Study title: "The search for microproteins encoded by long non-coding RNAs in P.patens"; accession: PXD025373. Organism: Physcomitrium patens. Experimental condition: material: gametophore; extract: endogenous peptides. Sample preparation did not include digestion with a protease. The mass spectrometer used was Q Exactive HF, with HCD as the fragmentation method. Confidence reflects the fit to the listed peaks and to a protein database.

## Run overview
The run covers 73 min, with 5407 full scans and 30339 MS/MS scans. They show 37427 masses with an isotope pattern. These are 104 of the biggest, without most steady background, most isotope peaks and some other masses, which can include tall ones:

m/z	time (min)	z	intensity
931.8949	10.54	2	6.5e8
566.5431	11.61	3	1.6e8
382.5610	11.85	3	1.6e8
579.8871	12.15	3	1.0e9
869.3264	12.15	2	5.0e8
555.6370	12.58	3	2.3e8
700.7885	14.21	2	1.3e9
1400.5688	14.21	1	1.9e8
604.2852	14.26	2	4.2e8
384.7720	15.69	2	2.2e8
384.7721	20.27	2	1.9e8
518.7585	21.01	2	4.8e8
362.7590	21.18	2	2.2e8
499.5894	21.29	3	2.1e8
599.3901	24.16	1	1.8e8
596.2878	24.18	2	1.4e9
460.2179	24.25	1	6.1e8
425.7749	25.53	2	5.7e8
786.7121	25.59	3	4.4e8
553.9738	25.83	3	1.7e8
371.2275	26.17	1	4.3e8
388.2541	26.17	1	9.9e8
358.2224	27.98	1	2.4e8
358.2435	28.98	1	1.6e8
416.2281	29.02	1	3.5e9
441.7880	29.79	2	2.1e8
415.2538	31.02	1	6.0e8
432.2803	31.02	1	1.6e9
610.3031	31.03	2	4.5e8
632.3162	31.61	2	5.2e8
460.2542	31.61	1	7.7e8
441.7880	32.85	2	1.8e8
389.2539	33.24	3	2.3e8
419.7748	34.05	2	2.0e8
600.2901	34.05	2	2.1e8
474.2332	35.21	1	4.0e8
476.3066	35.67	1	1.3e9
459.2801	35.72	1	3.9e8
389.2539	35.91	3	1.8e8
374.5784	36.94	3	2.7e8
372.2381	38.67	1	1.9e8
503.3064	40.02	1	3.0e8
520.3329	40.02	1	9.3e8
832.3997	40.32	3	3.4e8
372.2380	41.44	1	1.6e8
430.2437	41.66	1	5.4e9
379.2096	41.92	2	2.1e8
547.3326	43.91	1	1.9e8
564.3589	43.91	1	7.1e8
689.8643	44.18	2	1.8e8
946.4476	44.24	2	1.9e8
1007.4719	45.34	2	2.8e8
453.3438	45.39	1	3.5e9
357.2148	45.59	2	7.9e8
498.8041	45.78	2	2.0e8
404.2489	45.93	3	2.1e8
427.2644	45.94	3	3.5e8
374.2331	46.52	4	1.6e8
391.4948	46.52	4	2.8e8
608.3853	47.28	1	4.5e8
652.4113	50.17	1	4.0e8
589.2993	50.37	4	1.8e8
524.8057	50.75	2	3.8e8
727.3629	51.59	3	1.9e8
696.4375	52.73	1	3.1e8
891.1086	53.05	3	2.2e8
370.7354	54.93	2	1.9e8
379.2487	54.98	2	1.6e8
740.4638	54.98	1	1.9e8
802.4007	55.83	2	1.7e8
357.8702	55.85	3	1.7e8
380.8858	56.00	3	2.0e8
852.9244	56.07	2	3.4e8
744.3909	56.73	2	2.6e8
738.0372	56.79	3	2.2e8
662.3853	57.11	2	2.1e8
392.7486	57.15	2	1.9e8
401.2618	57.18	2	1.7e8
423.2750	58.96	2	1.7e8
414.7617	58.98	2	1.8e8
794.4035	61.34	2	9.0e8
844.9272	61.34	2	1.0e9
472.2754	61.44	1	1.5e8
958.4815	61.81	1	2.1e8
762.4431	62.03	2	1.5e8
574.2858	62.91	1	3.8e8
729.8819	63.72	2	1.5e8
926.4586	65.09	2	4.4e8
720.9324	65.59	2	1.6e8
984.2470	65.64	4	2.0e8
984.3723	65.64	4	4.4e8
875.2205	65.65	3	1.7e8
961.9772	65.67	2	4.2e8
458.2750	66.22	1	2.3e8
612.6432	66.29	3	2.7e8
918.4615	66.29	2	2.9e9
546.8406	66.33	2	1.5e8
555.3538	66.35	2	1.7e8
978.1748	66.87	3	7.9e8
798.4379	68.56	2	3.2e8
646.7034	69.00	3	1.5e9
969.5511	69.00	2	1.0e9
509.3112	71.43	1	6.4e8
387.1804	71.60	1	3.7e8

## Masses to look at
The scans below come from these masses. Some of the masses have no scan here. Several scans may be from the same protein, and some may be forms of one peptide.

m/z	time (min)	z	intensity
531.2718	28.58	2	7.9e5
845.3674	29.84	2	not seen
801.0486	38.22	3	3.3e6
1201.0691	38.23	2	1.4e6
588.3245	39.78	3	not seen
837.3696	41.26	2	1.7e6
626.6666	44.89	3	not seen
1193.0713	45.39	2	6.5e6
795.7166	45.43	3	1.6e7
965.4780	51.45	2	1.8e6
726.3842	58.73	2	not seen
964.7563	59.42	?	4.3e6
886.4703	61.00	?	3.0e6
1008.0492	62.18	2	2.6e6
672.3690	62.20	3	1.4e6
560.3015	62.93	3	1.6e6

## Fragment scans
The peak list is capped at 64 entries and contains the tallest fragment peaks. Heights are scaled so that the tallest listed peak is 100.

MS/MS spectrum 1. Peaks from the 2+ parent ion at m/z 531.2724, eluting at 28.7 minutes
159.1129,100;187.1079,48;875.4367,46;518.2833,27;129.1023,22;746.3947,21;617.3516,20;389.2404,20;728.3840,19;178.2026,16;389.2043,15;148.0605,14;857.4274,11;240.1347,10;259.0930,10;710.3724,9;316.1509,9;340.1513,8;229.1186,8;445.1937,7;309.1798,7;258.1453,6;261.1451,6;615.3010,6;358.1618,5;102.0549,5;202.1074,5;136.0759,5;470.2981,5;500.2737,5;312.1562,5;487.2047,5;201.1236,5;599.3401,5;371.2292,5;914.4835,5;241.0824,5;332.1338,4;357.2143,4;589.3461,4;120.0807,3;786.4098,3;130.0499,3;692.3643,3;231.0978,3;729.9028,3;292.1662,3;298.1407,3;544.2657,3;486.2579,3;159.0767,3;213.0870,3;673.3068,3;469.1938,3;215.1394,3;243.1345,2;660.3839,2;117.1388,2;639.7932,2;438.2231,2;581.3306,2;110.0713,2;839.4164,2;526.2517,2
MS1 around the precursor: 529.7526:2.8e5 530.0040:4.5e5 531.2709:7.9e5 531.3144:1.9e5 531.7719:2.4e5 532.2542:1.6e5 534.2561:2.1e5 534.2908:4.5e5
Proposed peptide: SVEEVEKLE
Assignment confidence: confident, 99%
Alternatives: none
Protein: a variant or close relative of fructose-bisphosphatase (LOC112285065, A9T230)
Explained peaks: 148.0605 y(1), 261.1451 y(2), 389.2404 y(3), 518.2833 y(4), 617.3516 y(5), 309.1798 y(5)^2, 746.3947 y(6), 875.4367 y(7), 438.2231 y(7)^2, 187.1079 b(2), 316.1509 b(3), 445.1937 b(4), 544.2657 b(5), 673.3068 b(6), 914.4835 b(8), 130.0499 y(1)-18, 243.1345 y(2)-18, 371.2292 y(3)-18, 500.2737 y(4)-18, 599.3401 y(5)-18, 728.3840 y(6)-18, 857.4274 y(7)-18, 298.1407 b(3)-18, 526.2517 b(5)-18, 159.1129 a(2), 201.1236 VE-28 internal, 229.1186 VE internal, 231.0978 EE-28 internal, 240.1347 EK-18 internal, 241.0824 EE-18 internal, 258.1453 EK internal, 259.0930 EE internal, 340.1513 VEE-18 internal, 357.2143 VEK internal, 358.1618 VEE internal, 470.2981 VEKL internal, 486.2579 EVEK internal, 487.2047 EEVE internal, 102.0549 imm(E)

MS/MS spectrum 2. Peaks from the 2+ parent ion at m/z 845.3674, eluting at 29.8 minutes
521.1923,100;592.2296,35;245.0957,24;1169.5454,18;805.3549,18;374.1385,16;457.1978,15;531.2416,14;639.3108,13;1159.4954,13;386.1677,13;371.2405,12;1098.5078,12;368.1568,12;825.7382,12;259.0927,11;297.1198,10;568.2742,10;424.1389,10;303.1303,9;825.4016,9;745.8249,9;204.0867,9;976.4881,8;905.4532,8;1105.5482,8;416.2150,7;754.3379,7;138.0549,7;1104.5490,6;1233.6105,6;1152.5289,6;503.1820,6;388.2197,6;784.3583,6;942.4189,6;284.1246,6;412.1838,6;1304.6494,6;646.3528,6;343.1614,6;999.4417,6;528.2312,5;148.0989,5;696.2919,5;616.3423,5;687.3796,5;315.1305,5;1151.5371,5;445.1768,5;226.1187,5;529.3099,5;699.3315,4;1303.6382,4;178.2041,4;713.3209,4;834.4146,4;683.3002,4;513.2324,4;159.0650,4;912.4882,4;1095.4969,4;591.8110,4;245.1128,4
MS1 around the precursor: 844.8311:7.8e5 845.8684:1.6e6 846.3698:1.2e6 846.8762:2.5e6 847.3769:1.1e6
Proposed peptide: TSNIDPADQGVAPM(+15.99)EE
Assignment confidence: confident, 99%
Alternatives: none
Protein: Uncharacterized protein (LOC112272967, A0A2K1IUP4)
Explained peaks: 424.1389 y(3), 521.1923 y(4), 592.2296 y(5), 1159.4954 y(11), 303.1303 b(3), 416.2150 b(4), 531.2416 b(5), 699.3315 b(7), 942.4189 b(9), 999.4417 b(10), 1098.5078 b(11), 1169.5454 b(12), 259.0927 y(2)-18, 503.1820 y(4)-18, 528.2312 y(5)-64, 1095.4969 y(11)-64, 513.2324 b(5)-18, 1151.5371 b(12)-18, 1152.5289 b(12)-17, 388.2197 a(4), 245.0957 PM(+15.99) internal, 284.1246 DPA internal, 315.1305 ADQ internal, 343.1614 NID internal, 374.1385 PM(+15.99)E internal, 412.1838 PADQ internal, 445.1768 APM(+15.99)E internal, 568.2742 PADQGV internal

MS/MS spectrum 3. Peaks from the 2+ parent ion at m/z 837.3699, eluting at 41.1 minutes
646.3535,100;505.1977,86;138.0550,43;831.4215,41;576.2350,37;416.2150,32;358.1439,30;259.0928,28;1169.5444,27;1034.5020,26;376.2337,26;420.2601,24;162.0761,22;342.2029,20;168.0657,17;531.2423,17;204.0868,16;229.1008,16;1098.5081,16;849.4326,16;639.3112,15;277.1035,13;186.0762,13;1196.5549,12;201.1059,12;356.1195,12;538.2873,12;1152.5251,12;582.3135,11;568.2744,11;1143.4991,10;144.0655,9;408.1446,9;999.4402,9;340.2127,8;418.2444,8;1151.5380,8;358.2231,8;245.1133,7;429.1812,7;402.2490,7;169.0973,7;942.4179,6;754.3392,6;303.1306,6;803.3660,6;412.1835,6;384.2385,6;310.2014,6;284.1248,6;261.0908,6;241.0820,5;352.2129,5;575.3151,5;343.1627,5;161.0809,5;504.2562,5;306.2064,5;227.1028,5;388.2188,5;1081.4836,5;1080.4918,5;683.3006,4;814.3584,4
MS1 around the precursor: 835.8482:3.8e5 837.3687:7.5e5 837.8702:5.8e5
Against scan 2, this peptide measures about 15.99 Da lighter. The peaks in common include scan 2's b(3), b(4), b(5), b(9), b(10), b(11) and b(12). Moved by the same mass: scan 2's y(3) to 408.1446, y(4) to 505.1977, y(5) to 576.2350, y(11) to 1143.4991.
Proposed peptide: TSNIDPADQGVAPMEE
Assignment confidence: confident, 99%
Alternatives: none
Protein: Uncharacterized protein (LOC112272967, A0A2K1IUP4)
Explained peaks: 277.1035 y(2), 408.1446 y(3), 505.1977 y(4), 576.2350 y(5), 1143.4991 y(11), 303.1306 b(3), 416.2150 b(4), 531.2423 b(5), 814.3584 b(8), 942.4179 b(9), 999.4402 b(10), 1098.5081 b(11), 1169.5444 b(12), 259.0928 y(2)-18, 1080.4918 b(11)-18, 1081.4836 b(11)-17, 1151.5380 b(12)-18, 1152.5251 b(12)-17, 388.2188 a(4), 284.1248 DPA internal, 343.1627 NID internal, 358.1439 PME internal, 412.1835 PADQ internal, 429.1812 APME internal, 568.2744 PADQGV internal

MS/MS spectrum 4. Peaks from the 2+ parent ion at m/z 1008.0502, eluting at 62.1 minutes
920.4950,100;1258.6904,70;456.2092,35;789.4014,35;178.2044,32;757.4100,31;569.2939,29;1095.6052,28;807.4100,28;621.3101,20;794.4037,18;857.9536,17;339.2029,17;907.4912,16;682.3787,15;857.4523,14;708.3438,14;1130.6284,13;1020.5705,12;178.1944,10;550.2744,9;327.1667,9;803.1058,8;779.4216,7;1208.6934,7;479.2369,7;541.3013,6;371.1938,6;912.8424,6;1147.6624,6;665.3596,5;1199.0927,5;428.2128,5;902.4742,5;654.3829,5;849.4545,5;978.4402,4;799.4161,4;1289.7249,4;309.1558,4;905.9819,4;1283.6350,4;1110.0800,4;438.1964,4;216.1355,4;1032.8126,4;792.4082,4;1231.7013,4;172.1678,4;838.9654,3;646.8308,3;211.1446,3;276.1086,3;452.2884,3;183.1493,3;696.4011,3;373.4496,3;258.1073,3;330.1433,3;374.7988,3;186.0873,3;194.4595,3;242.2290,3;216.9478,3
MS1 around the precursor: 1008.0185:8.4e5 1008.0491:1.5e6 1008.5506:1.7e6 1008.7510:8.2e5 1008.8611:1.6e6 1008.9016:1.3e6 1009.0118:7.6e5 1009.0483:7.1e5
Proposed peptide: AAAHQAASVLPLQPTQELLG
Assignment confidence: fairly confident, 90%
Alternatives: none
Protein: Uncharacterized protein (LOC112272967, A0A2K1IUP4)
Explained peaks: 757.4100 y(7), 1095.6052 y(10), 1208.6934 y(11), 479.2369 b(5), 550.2744 b(6), 621.3101 b(7), 708.3438 b(8), 807.4100 b(9), 920.4950 b(10), 1130.6284 b(12), 1258.6904 b(13), 857.4523 b(17)^2, 541.3013 y(5)-18, 789.4014 b(9)-18, 779.4216 a(9), 183.1493 LP-28 internal, 211.1446 LP internal, 258.1073 QE internal, 309.1558 QPT-18 internal, 327.1667 QPT internal, 339.2029 PLQ internal, 371.1938 QEL internal, 452.2884 LPLQ internal, 456.2092 PTQE internal, 569.2939 PTQEL internal, 665.3596 PLQPTQ internal, 682.3787 PTQELL internal, 857.9536 b(17)^2 isotope

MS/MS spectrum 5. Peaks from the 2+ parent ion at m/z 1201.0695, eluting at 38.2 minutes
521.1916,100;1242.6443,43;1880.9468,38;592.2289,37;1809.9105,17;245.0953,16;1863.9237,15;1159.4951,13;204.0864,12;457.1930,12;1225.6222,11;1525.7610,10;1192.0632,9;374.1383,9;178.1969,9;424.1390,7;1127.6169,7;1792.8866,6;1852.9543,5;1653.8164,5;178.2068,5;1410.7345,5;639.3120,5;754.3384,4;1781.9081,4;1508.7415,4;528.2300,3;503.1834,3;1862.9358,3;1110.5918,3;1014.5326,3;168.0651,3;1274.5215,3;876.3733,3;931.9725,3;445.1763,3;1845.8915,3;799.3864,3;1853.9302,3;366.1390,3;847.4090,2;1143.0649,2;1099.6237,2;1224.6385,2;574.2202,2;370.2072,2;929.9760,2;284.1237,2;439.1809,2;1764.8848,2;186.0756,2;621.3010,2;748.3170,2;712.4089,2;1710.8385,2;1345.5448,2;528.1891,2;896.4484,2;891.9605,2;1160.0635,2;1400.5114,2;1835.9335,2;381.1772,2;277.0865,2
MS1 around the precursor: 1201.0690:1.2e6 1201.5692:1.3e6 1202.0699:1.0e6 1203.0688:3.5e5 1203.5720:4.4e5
Against scan 2, the neutral mass is about 711.40 Da heavier. Shared peaks include scan 2's y(3), y(4), y(5) and y(11). Shifted by that mass: that scan's b(3) to 1014.5326 (b(9) here), b(4) to 1127.6169 (b(10) here), b(5) to 1242.6443 (b(11) here), b(7) to 1410.7345 (b(13) here), b(9) to 1653.8164 (b(15) here).
Proposed peptide: QQISVRTSNIDPADQGVAPM(+15.99)EE
Assignment confidence: confident, 99%
Alternatives: none
Protein: Uncharacterized protein (LOC112272967, A0A2K1IUP4)
Explained peaks: 424.1390 y(3), 521.1916 y(4), 592.2289 y(5), 748.3170 y(7), 876.3733 y(8), 1159.4951 y(11), 1274.5215 y(12), 370.2072 b(3), 712.4089 b(6), 1014.5326 b(9), 1127.6169 b(10), 1242.6443 b(11), 1410.7345 b(13), 1525.7610 b(14), 1653.8164 b(15), 1710.8385 b(16), 1809.9105 b(17), 1880.9468 b(18), 457.1930 y(4)-64, 503.1834 y(4)-18, 528.2300 y(5)-64, 574.2202 y(5)-18, 1110.5918 b(10)-17, 1224.6385 b(11)-18, 1225.6222 b(11)-17, 1508.7415 b(14)-17, 847.4090 b(16)-17^2, 1792.8866 b(17)-17, 896.4484 b(17)-18^2, 1862.9358 b(18)-18, 1863.9237 b(18)-17, 931.9725 b(18)-18^2, 1099.6237 a(10), 1781.9081 a(17), 1852.9543 a(18), 1192.0632 parent-18^2, 245.0953 PM(+15.99) internal, 277.0865 M(+15.99)E internal, 284.1237 DPA internal, 374.1383 PM(+15.99)E internal, 445.1763 APM(+15.99)E internal

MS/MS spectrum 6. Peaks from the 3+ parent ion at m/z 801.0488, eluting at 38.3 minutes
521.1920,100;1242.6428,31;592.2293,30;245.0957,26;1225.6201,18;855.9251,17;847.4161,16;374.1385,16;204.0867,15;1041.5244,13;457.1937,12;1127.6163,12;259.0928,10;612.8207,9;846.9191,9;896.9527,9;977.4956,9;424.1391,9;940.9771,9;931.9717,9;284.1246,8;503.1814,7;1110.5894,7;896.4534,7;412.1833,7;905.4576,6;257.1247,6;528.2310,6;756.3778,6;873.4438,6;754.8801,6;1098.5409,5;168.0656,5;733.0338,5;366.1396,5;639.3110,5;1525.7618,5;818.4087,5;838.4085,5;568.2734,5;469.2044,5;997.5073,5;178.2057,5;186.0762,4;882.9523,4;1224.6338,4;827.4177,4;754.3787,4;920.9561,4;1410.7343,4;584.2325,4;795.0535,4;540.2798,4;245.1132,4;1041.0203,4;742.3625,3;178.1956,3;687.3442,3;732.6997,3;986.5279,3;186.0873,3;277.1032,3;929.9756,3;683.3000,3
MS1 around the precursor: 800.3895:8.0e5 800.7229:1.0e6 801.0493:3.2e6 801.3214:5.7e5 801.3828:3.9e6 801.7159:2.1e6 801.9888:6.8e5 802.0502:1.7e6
The same neutral mass as scan 5, at another charge and at about the same time. Recurring here: scan 5's b(10), b(11), b(13), b(14), y(3), y(4) and y(5).
Proposed peptide: QQISVRTSNIDPADQGVAPM(+15.99)EE
Assignment confidence: confident, 99%
Alternatives: none
Protein: Uncharacterized protein (LOC112272967, A0A2K1IUP4)
Explained peaks: 277.1032 y(2), 424.1391 y(3), 521.1920 y(4), 592.2293 y(5), 257.1247 b(2), 1127.6163 b(10), 1242.6428 b(11), 1410.7343 b(13), 1525.7618 b(14), 827.4177 b(15)^2, 855.9251 b(16)^2, 905.4576 b(17)^2, 940.9771 b(18)^2, 259.0928 y(2)-18, 457.1937 y(4)-64, 503.1814 y(4)-18, 528.2310 y(5)-64, 997.5073 b(9)-17, 1110.5894 b(10)-17, 1224.6338 b(11)-18, 1225.6201 b(11)-17, 612.8207 b(11)-18^2, 754.3787 b(14)-18^2, 818.4087 b(15)-18^2, 846.9191 b(16)-18^2, 847.4161 b(16)-17^2, 896.4534 b(17)-18^2, 896.9527 b(17)-17^2, 931.9717 b(18)-18^2, 186.0873 QG internal, 245.0957 PM(+15.99) internal, 284.1246 DPA internal, 374.1385 PM(+15.99)E internal, 412.1833 PADQ internal, 469.2044 PADQG internal, 568.2734 PADQGV internal, 754.8801 b(14)-18^2 isotope

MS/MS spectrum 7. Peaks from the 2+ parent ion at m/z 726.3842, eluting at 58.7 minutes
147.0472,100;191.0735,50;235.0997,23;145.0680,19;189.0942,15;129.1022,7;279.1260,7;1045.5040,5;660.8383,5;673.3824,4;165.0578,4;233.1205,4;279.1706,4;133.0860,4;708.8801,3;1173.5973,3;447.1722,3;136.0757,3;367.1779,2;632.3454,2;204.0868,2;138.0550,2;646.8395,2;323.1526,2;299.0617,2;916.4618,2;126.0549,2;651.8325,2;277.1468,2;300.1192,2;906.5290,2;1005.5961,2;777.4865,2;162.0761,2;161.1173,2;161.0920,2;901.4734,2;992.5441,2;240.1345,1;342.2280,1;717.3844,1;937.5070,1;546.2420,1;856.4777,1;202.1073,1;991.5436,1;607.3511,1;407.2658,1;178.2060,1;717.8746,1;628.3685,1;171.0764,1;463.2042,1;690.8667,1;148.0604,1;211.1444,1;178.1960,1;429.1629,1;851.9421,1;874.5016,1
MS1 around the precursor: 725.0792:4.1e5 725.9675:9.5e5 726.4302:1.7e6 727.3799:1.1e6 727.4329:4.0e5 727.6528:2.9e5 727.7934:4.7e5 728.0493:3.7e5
Proposed peptide: STEEVEKLEKFL
Assignment confidence: fairly confident, 90%
Alternatives: none
Protein: fructose-bisphosphatase (LOC112285065, A9T230)
Explained peaks: 279.1706 y(2), 407.2658 y(3), 777.4865 y(6), 906.5290 y(7), 1005.5961 y(8), 632.3454 y(10)^2, 447.1722 b(4), 546.2420 b(5), 916.4618 b(8), 1045.5040 b(9), 1173.5973 b(10), 660.8383 b(11)^2, 171.0764 b(2)-18, 300.1192 b(3)-18, 429.1629 b(4)-18, 651.8325 b(11)-18^2, 161.0920 a(2), 717.3844 parent-18^2, 717.8746 parent-17^2

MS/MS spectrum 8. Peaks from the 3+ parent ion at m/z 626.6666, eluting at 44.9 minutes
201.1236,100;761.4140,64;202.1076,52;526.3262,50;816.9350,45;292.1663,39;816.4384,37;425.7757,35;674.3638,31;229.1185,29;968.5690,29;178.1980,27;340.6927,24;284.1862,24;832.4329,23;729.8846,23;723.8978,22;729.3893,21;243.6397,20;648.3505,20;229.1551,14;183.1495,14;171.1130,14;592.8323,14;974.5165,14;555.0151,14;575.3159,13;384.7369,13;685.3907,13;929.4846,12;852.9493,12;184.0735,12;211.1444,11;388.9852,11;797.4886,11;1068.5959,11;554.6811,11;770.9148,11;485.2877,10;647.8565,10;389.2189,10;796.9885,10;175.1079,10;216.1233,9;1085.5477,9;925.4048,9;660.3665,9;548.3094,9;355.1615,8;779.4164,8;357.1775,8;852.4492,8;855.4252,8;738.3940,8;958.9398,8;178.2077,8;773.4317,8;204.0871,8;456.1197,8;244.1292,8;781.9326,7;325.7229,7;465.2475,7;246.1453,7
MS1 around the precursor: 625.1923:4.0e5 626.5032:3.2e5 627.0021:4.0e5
Proposed peptide: DIQPEQVHQRVPLYVG
Assignment confidence: fairly confident, 90%
Alternatives: none
Protein: fructose-bisphosphatase (LOC112285065, A9T230)
Explained peaks: 175.1079 y(2), 548.3094 y(5), 1068.5959 y(9), 761.4140 y(13)^2, 229.1185 b(2), 357.1775 b(3), 770.9148 b(13)^2, 852.4492 b(14)^2, 816.4384 y(14)-18^2, 816.9350 y(14)-17^2, 201.1236 a(2), 355.1615 QPE internal, 852.9493 b(14)^2 isotope

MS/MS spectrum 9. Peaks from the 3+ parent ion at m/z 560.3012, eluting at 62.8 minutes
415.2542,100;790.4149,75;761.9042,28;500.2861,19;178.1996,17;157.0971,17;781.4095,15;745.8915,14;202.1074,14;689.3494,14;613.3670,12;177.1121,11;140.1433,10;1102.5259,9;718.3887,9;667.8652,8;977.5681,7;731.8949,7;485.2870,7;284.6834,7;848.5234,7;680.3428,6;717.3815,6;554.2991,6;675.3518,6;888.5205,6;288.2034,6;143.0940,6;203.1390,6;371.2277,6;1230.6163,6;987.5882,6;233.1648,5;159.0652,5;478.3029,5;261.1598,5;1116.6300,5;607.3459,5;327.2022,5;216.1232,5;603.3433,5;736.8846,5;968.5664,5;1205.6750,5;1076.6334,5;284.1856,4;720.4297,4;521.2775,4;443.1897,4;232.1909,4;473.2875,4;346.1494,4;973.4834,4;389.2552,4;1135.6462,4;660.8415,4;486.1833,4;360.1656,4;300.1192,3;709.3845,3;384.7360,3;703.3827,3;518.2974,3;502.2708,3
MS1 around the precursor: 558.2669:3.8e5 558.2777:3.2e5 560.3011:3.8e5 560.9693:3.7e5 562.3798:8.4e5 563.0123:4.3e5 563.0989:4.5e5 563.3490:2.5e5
Proposed peptide: VGSTEEVEKLEKFLA
Assignment confidence: confident, 99%
Alternatives: none
Protein: fructose-bisphosphatase (LOC112285065, A9T230)
Explained peaks: 203.1390 y(2), 478.3029 y(4), 607.3459 y(5), 720.4297 y(6), 848.5234 y(7), 977.5681 y(8), 1076.6334 y(9), 1205.6750 y(10), 603.3433 y(10)^2, 667.8652 y(11)^2, 718.3887 y(12)^2, 761.9042 y(13)^2, 790.4149 y(14)^2, 157.0971 b(2), 709.3845 y(12)-18^2, 781.4095 y(14)-18^2, 554.2991 parent-18^3, 371.2277 EKL internal, 389.2552 KFL internal, 518.2974 LEKF internal

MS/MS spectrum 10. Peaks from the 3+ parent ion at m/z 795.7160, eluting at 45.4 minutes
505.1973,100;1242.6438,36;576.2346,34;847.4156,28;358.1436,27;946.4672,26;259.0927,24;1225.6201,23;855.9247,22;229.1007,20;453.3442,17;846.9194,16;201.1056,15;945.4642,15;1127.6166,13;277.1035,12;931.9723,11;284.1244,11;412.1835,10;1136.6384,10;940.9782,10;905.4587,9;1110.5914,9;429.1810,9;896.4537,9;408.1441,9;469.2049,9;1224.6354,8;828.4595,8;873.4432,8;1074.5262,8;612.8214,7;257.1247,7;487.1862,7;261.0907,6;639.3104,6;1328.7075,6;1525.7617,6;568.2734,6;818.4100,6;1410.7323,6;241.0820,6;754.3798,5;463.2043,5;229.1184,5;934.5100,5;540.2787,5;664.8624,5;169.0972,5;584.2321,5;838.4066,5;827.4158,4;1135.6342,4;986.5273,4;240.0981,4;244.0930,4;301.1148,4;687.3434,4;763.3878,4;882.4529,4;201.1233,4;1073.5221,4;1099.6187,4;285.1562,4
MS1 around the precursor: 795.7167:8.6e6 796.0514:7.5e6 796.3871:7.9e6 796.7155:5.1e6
Compared with scan 5, the neutral mass is about 16.00 Da lighter. Shared peaks include that scan's b(10), b(11), b(13) and b(14). Moved by the same mass: that scan's y(3) to 408.1441, y(4) to 505.1973, y(5) to 576.2346.
Proposed peptide: QQISVRTSNIDPADQGVAPMEE
Assignment confidence: confident, 99%
Alternatives: none
Protein: Uncharacterized protein (LOC112272967, A0A2K1IUP4)
Explained peaks: 277.1035 y(2), 408.1441 y(3), 505.1973 y(4), 576.2346 y(5), 257.1247 b(2), 1127.6166 b(10), 1242.6438 b(11), 1410.7323 b(13), 1525.7617 b(14), 763.3878 b(14)^2, 827.4158 b(15)^2, 855.9247 b(16)^2, 905.4587 b(17)^2, 940.9782 b(18)^2, 259.0927 y(2)-18, 487.1862 y(4)-18, 240.0981 b(2)-17, 1110.5914 b(10)-17, 1224.6354 b(11)-18, 1225.6201 b(11)-17, 612.8214 b(11)-18^2, 754.3798 b(14)-18^2, 818.4100 b(15)-18^2, 846.9194 b(16)-18^2, 847.4156 b(16)-17^2, 896.4537 b(17)-18^2, 931.9723 b(18)-18^2, 1099.6187 a(10), 169.0972 PA internal, 201.1056 PM-28 internal, 201.1233 IS internal, 229.1007 PM internal, 229.1184 ID internal, 244.0930 DQ internal, 261.0907 ME internal, 284.1244 DPA internal, 285.1562 QGV internal, 301.1148 DQG internal, 358.1436 PME internal, 412.1835 PADQ internal, 429.1810 APME internal, 469.2049 PADQG internal, 568.2734 PADQGV internal

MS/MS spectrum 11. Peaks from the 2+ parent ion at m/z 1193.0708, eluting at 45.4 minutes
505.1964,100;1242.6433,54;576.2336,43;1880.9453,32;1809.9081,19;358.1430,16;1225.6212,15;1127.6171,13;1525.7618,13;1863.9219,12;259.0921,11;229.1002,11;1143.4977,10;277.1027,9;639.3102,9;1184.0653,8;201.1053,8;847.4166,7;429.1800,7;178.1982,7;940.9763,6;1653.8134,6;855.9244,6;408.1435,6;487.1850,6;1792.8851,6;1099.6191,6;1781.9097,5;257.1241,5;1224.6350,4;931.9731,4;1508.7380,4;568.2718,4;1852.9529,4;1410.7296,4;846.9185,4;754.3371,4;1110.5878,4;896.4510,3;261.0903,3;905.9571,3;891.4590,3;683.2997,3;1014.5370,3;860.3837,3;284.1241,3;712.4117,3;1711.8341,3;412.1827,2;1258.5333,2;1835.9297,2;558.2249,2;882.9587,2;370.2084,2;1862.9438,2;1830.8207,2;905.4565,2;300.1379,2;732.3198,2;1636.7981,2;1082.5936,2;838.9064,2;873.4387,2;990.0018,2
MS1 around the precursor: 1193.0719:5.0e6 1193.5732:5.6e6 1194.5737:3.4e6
Same neutral mass as scan 10, at another charge and at about the same time. The peaks in common include that scan's b(14), b(16)^2, b(17)^2, b(18)^2, y(2), y(3), y(4) and y(5).
Proposed peptide: QQISVRTSNIDPADQGVAPMEE
Assignment confidence: confident, 99%
Alternatives: none
Protein: Uncharacterized protein (LOC112272967, A0A2K1IUP4)
Explained peaks: 277.1027 y(2), 408.1435 y(3), 505.1964 y(4), 576.2336 y(5), 732.3198 y(7), 860.3837 y(8), 1143.4977 y(11), 1258.5333 y(12), 257.1241 b(2), 370.2084 b(3), 712.4117 b(6), 1014.5370 b(9), 1127.6171 b(10), 1242.6433 b(11), 1410.7296 b(13), 1525.7618 b(14), 1653.8134 b(15), 855.9244 b(16)^2, 1809.9081 b(17), 905.4565 b(17)^2, 1880.9453 b(18), 940.9763 b(18)^2, 259.0921 y(2)-18, 487.1850 y(4)-18, 558.2249 y(5)-18, 1110.5878 b(10)-17, 1224.6350 b(11)-18, 1225.6212 b(11)-17, 1508.7380 b(14)-17, 1636.7981 b(15)-17, 846.9185 b(16)-18^2, 847.4166 b(16)-17^2, 1792.8851 b(17)-17, 896.4510 b(17)-18^2, 1862.9438 b(18)-18, 1863.9219 b(18)-17, 931.9731 b(18)-18^2, 1099.6191 a(10), 1781.9097 a(17), 1852.9529 a(18), 1184.0653 parent-18^2, 201.1053 PM-28 internal, 229.1002 PM internal, 261.0903 ME internal, 284.1241 DPA internal, 300.1379 APM internal, 358.1430 PME internal, 412.1827 PADQ internal, 429.1800 APME internal, 568.2718 PADQGV internal, 905.9571 b(17)^2 isotope

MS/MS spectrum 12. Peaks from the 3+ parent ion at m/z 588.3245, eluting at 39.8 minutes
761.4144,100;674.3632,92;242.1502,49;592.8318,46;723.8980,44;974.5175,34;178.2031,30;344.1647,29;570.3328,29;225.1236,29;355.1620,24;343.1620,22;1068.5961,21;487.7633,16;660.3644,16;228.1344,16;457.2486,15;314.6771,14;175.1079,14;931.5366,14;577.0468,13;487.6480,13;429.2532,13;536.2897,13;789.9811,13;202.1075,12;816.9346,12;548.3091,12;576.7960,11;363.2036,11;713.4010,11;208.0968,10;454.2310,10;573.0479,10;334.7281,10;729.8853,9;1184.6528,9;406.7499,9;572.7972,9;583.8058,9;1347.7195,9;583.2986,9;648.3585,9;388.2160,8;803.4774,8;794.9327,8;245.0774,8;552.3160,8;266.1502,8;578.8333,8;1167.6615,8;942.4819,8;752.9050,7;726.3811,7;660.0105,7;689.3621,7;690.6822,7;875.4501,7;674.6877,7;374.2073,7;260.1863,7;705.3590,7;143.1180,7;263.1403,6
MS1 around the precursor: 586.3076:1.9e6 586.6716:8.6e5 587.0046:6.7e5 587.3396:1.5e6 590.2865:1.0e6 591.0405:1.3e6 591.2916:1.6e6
Compared with scan 8, the neutral mass is about 115.03 Da lighter. Recurring here: that scan's y(2), y(5), y(9) and y(13)^2. Moved by the same mass, divided by the ion's charge: scan 8's b(3) to 242.1502 (b(2) here), b(13)^2 to 713.4010 (b(12)^2 here), b(14)^2 to 794.9327 (b(13)^2 here).
Proposed peptide: IQPEQVHQRVPLYVG
Assignment confidence: confident, 99%
Alternatives: none
Protein: fructose-bisphosphatase (LOC112285065, A9T230)
Explained peaks: 175.1079 y(2), 548.3091 y(5), 803.4774 y(7), 931.5366 y(8), 1068.5961 y(9), 1167.6615 y(10), 648.3585 y(11)^2, 761.4144 y(13)^2, 242.1502 b(2), 713.4010 b(12)^2, 794.9327 b(13)^2, 752.9050 y(13)-17^2, 816.9346 y(14)-17^2, 225.1236 b(2)-17, 942.4819 b(8)-18, 355.1620 QPE internal, 374.2073 PLY internal, 454.2310 PEQV internal

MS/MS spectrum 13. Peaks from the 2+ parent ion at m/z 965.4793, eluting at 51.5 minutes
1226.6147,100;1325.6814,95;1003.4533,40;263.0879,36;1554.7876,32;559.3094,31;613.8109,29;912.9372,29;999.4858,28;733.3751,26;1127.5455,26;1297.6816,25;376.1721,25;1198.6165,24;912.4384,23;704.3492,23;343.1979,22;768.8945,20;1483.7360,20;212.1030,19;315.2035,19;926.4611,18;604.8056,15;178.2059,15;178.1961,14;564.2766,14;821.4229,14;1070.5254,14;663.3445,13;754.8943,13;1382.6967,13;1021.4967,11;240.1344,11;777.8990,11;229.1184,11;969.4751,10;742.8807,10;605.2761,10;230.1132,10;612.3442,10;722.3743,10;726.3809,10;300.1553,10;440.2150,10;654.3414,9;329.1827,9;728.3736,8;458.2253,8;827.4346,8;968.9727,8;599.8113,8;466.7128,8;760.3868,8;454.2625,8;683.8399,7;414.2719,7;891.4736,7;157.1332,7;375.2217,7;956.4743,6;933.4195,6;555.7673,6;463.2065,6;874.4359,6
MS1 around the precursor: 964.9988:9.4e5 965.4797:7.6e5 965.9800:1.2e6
Proposed peptide: DRLGGLNTGDAGVVGTAIDE
Assignment confidence: confident, 99%
Alternatives: none
Protein: 3-hydroxyisobutyryl-CoA hydrolase (LOC112286814, A9TYA6)
Explained peaks: 263.0879 y(2), 376.1721 y(3), 605.2761 y(6), 704.3492 y(7), 612.3442 b(6), 827.4346 b(8), 999.4858 b(10), 1070.5254 b(11), 1127.5455 b(12), 564.2766 b(12)^2, 1226.6147 b(13), 613.8109 b(13)^2, 1325.6814 b(14), 663.3445 b(14)^2, 1382.6967 b(15), 1554.7876 b(17), 777.8990 b(17)^2, 555.7673 b(12)-17^2, 604.8056 b(13)-18^2, 654.3414 b(14)-18^2, 733.3751 b(16)-18^2, 768.8945 b(17)-18^2, 1198.6165 a(13), 1297.6816 a(14), 956.4743 parent-18^2, 212.1030 GTA-18 internal, 229.1184 ID internal, 230.1132 GTA internal, 300.1553 AID internal, 329.1827 LNT internal, 343.1979 GTAI internal

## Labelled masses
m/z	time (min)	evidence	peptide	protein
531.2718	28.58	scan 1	SVEEVEKLE	a variant or close relative of fructose-bisphosphatase (A9T230)
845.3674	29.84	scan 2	TSNIDPADQGVAPM(+15.99)EE	Uncharacterized protein (A0A2K1IUP4)
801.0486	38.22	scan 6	QQISVRTSNIDPADQGVAPM(+15.99)EE	Uncharacterized protein (A0A2K1IUP4)
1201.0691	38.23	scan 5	QQISVRTSNIDPADQGVAPM(+15.99)EE	Uncharacterized protein (A0A2K1IUP4)
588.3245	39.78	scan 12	IQPEQVHQRVPLYVG	fructose-bisphosphatase (A9T230)
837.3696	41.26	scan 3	TSNIDPADQGVAPMEE	Uncharacterized protein (A0A2K1IUP4)
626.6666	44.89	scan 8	DIQPEQVHQRVPLYVG	fructose-bisphosphatase (A9T230)
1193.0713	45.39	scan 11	QQISVRTSNIDPADQGVAPMEE	Uncharacterized protein (A0A2K1IUP4)
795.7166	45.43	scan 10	QQISVRTSNIDPADQGVAPMEE	Uncharacterized protein (A0A2K1IUP4)
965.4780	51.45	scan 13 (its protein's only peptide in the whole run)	DRLGGLNTGDAGVVGTAIDE	3-hydroxyisobutyryl-CoA hydrolase (A9TYA6) (rests on one peptide)
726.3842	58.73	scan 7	STEEVEKLEKFL	fructose-bisphosphatase (A9T230)
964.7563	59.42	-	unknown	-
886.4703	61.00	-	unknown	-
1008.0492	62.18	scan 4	AAAHQAASVLPLQPTQELLG	Uncharacterized protein (A0A2K1IUP4)
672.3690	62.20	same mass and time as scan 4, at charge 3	AAAHQAASVLPLQPTQELLG	Uncharacterized protein (A0A2K1IUP4)
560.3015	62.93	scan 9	VGSTEEVEKLEKFLA	fructose-bisphosphatase (A9T230)

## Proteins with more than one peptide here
- Scans 1, 7, 8, 9 and 12: 5 peptides of fructose-bisphosphatase (LOC112285065, A9T230) or of its close relatives.
- Scans 2, 3, 4, 5, 6, 10 and 11: 3 peptides of Uncharacterized protein (LOC112272967, A0A2K1IUP4). These scans cover residues 282-323 of its 323 residues.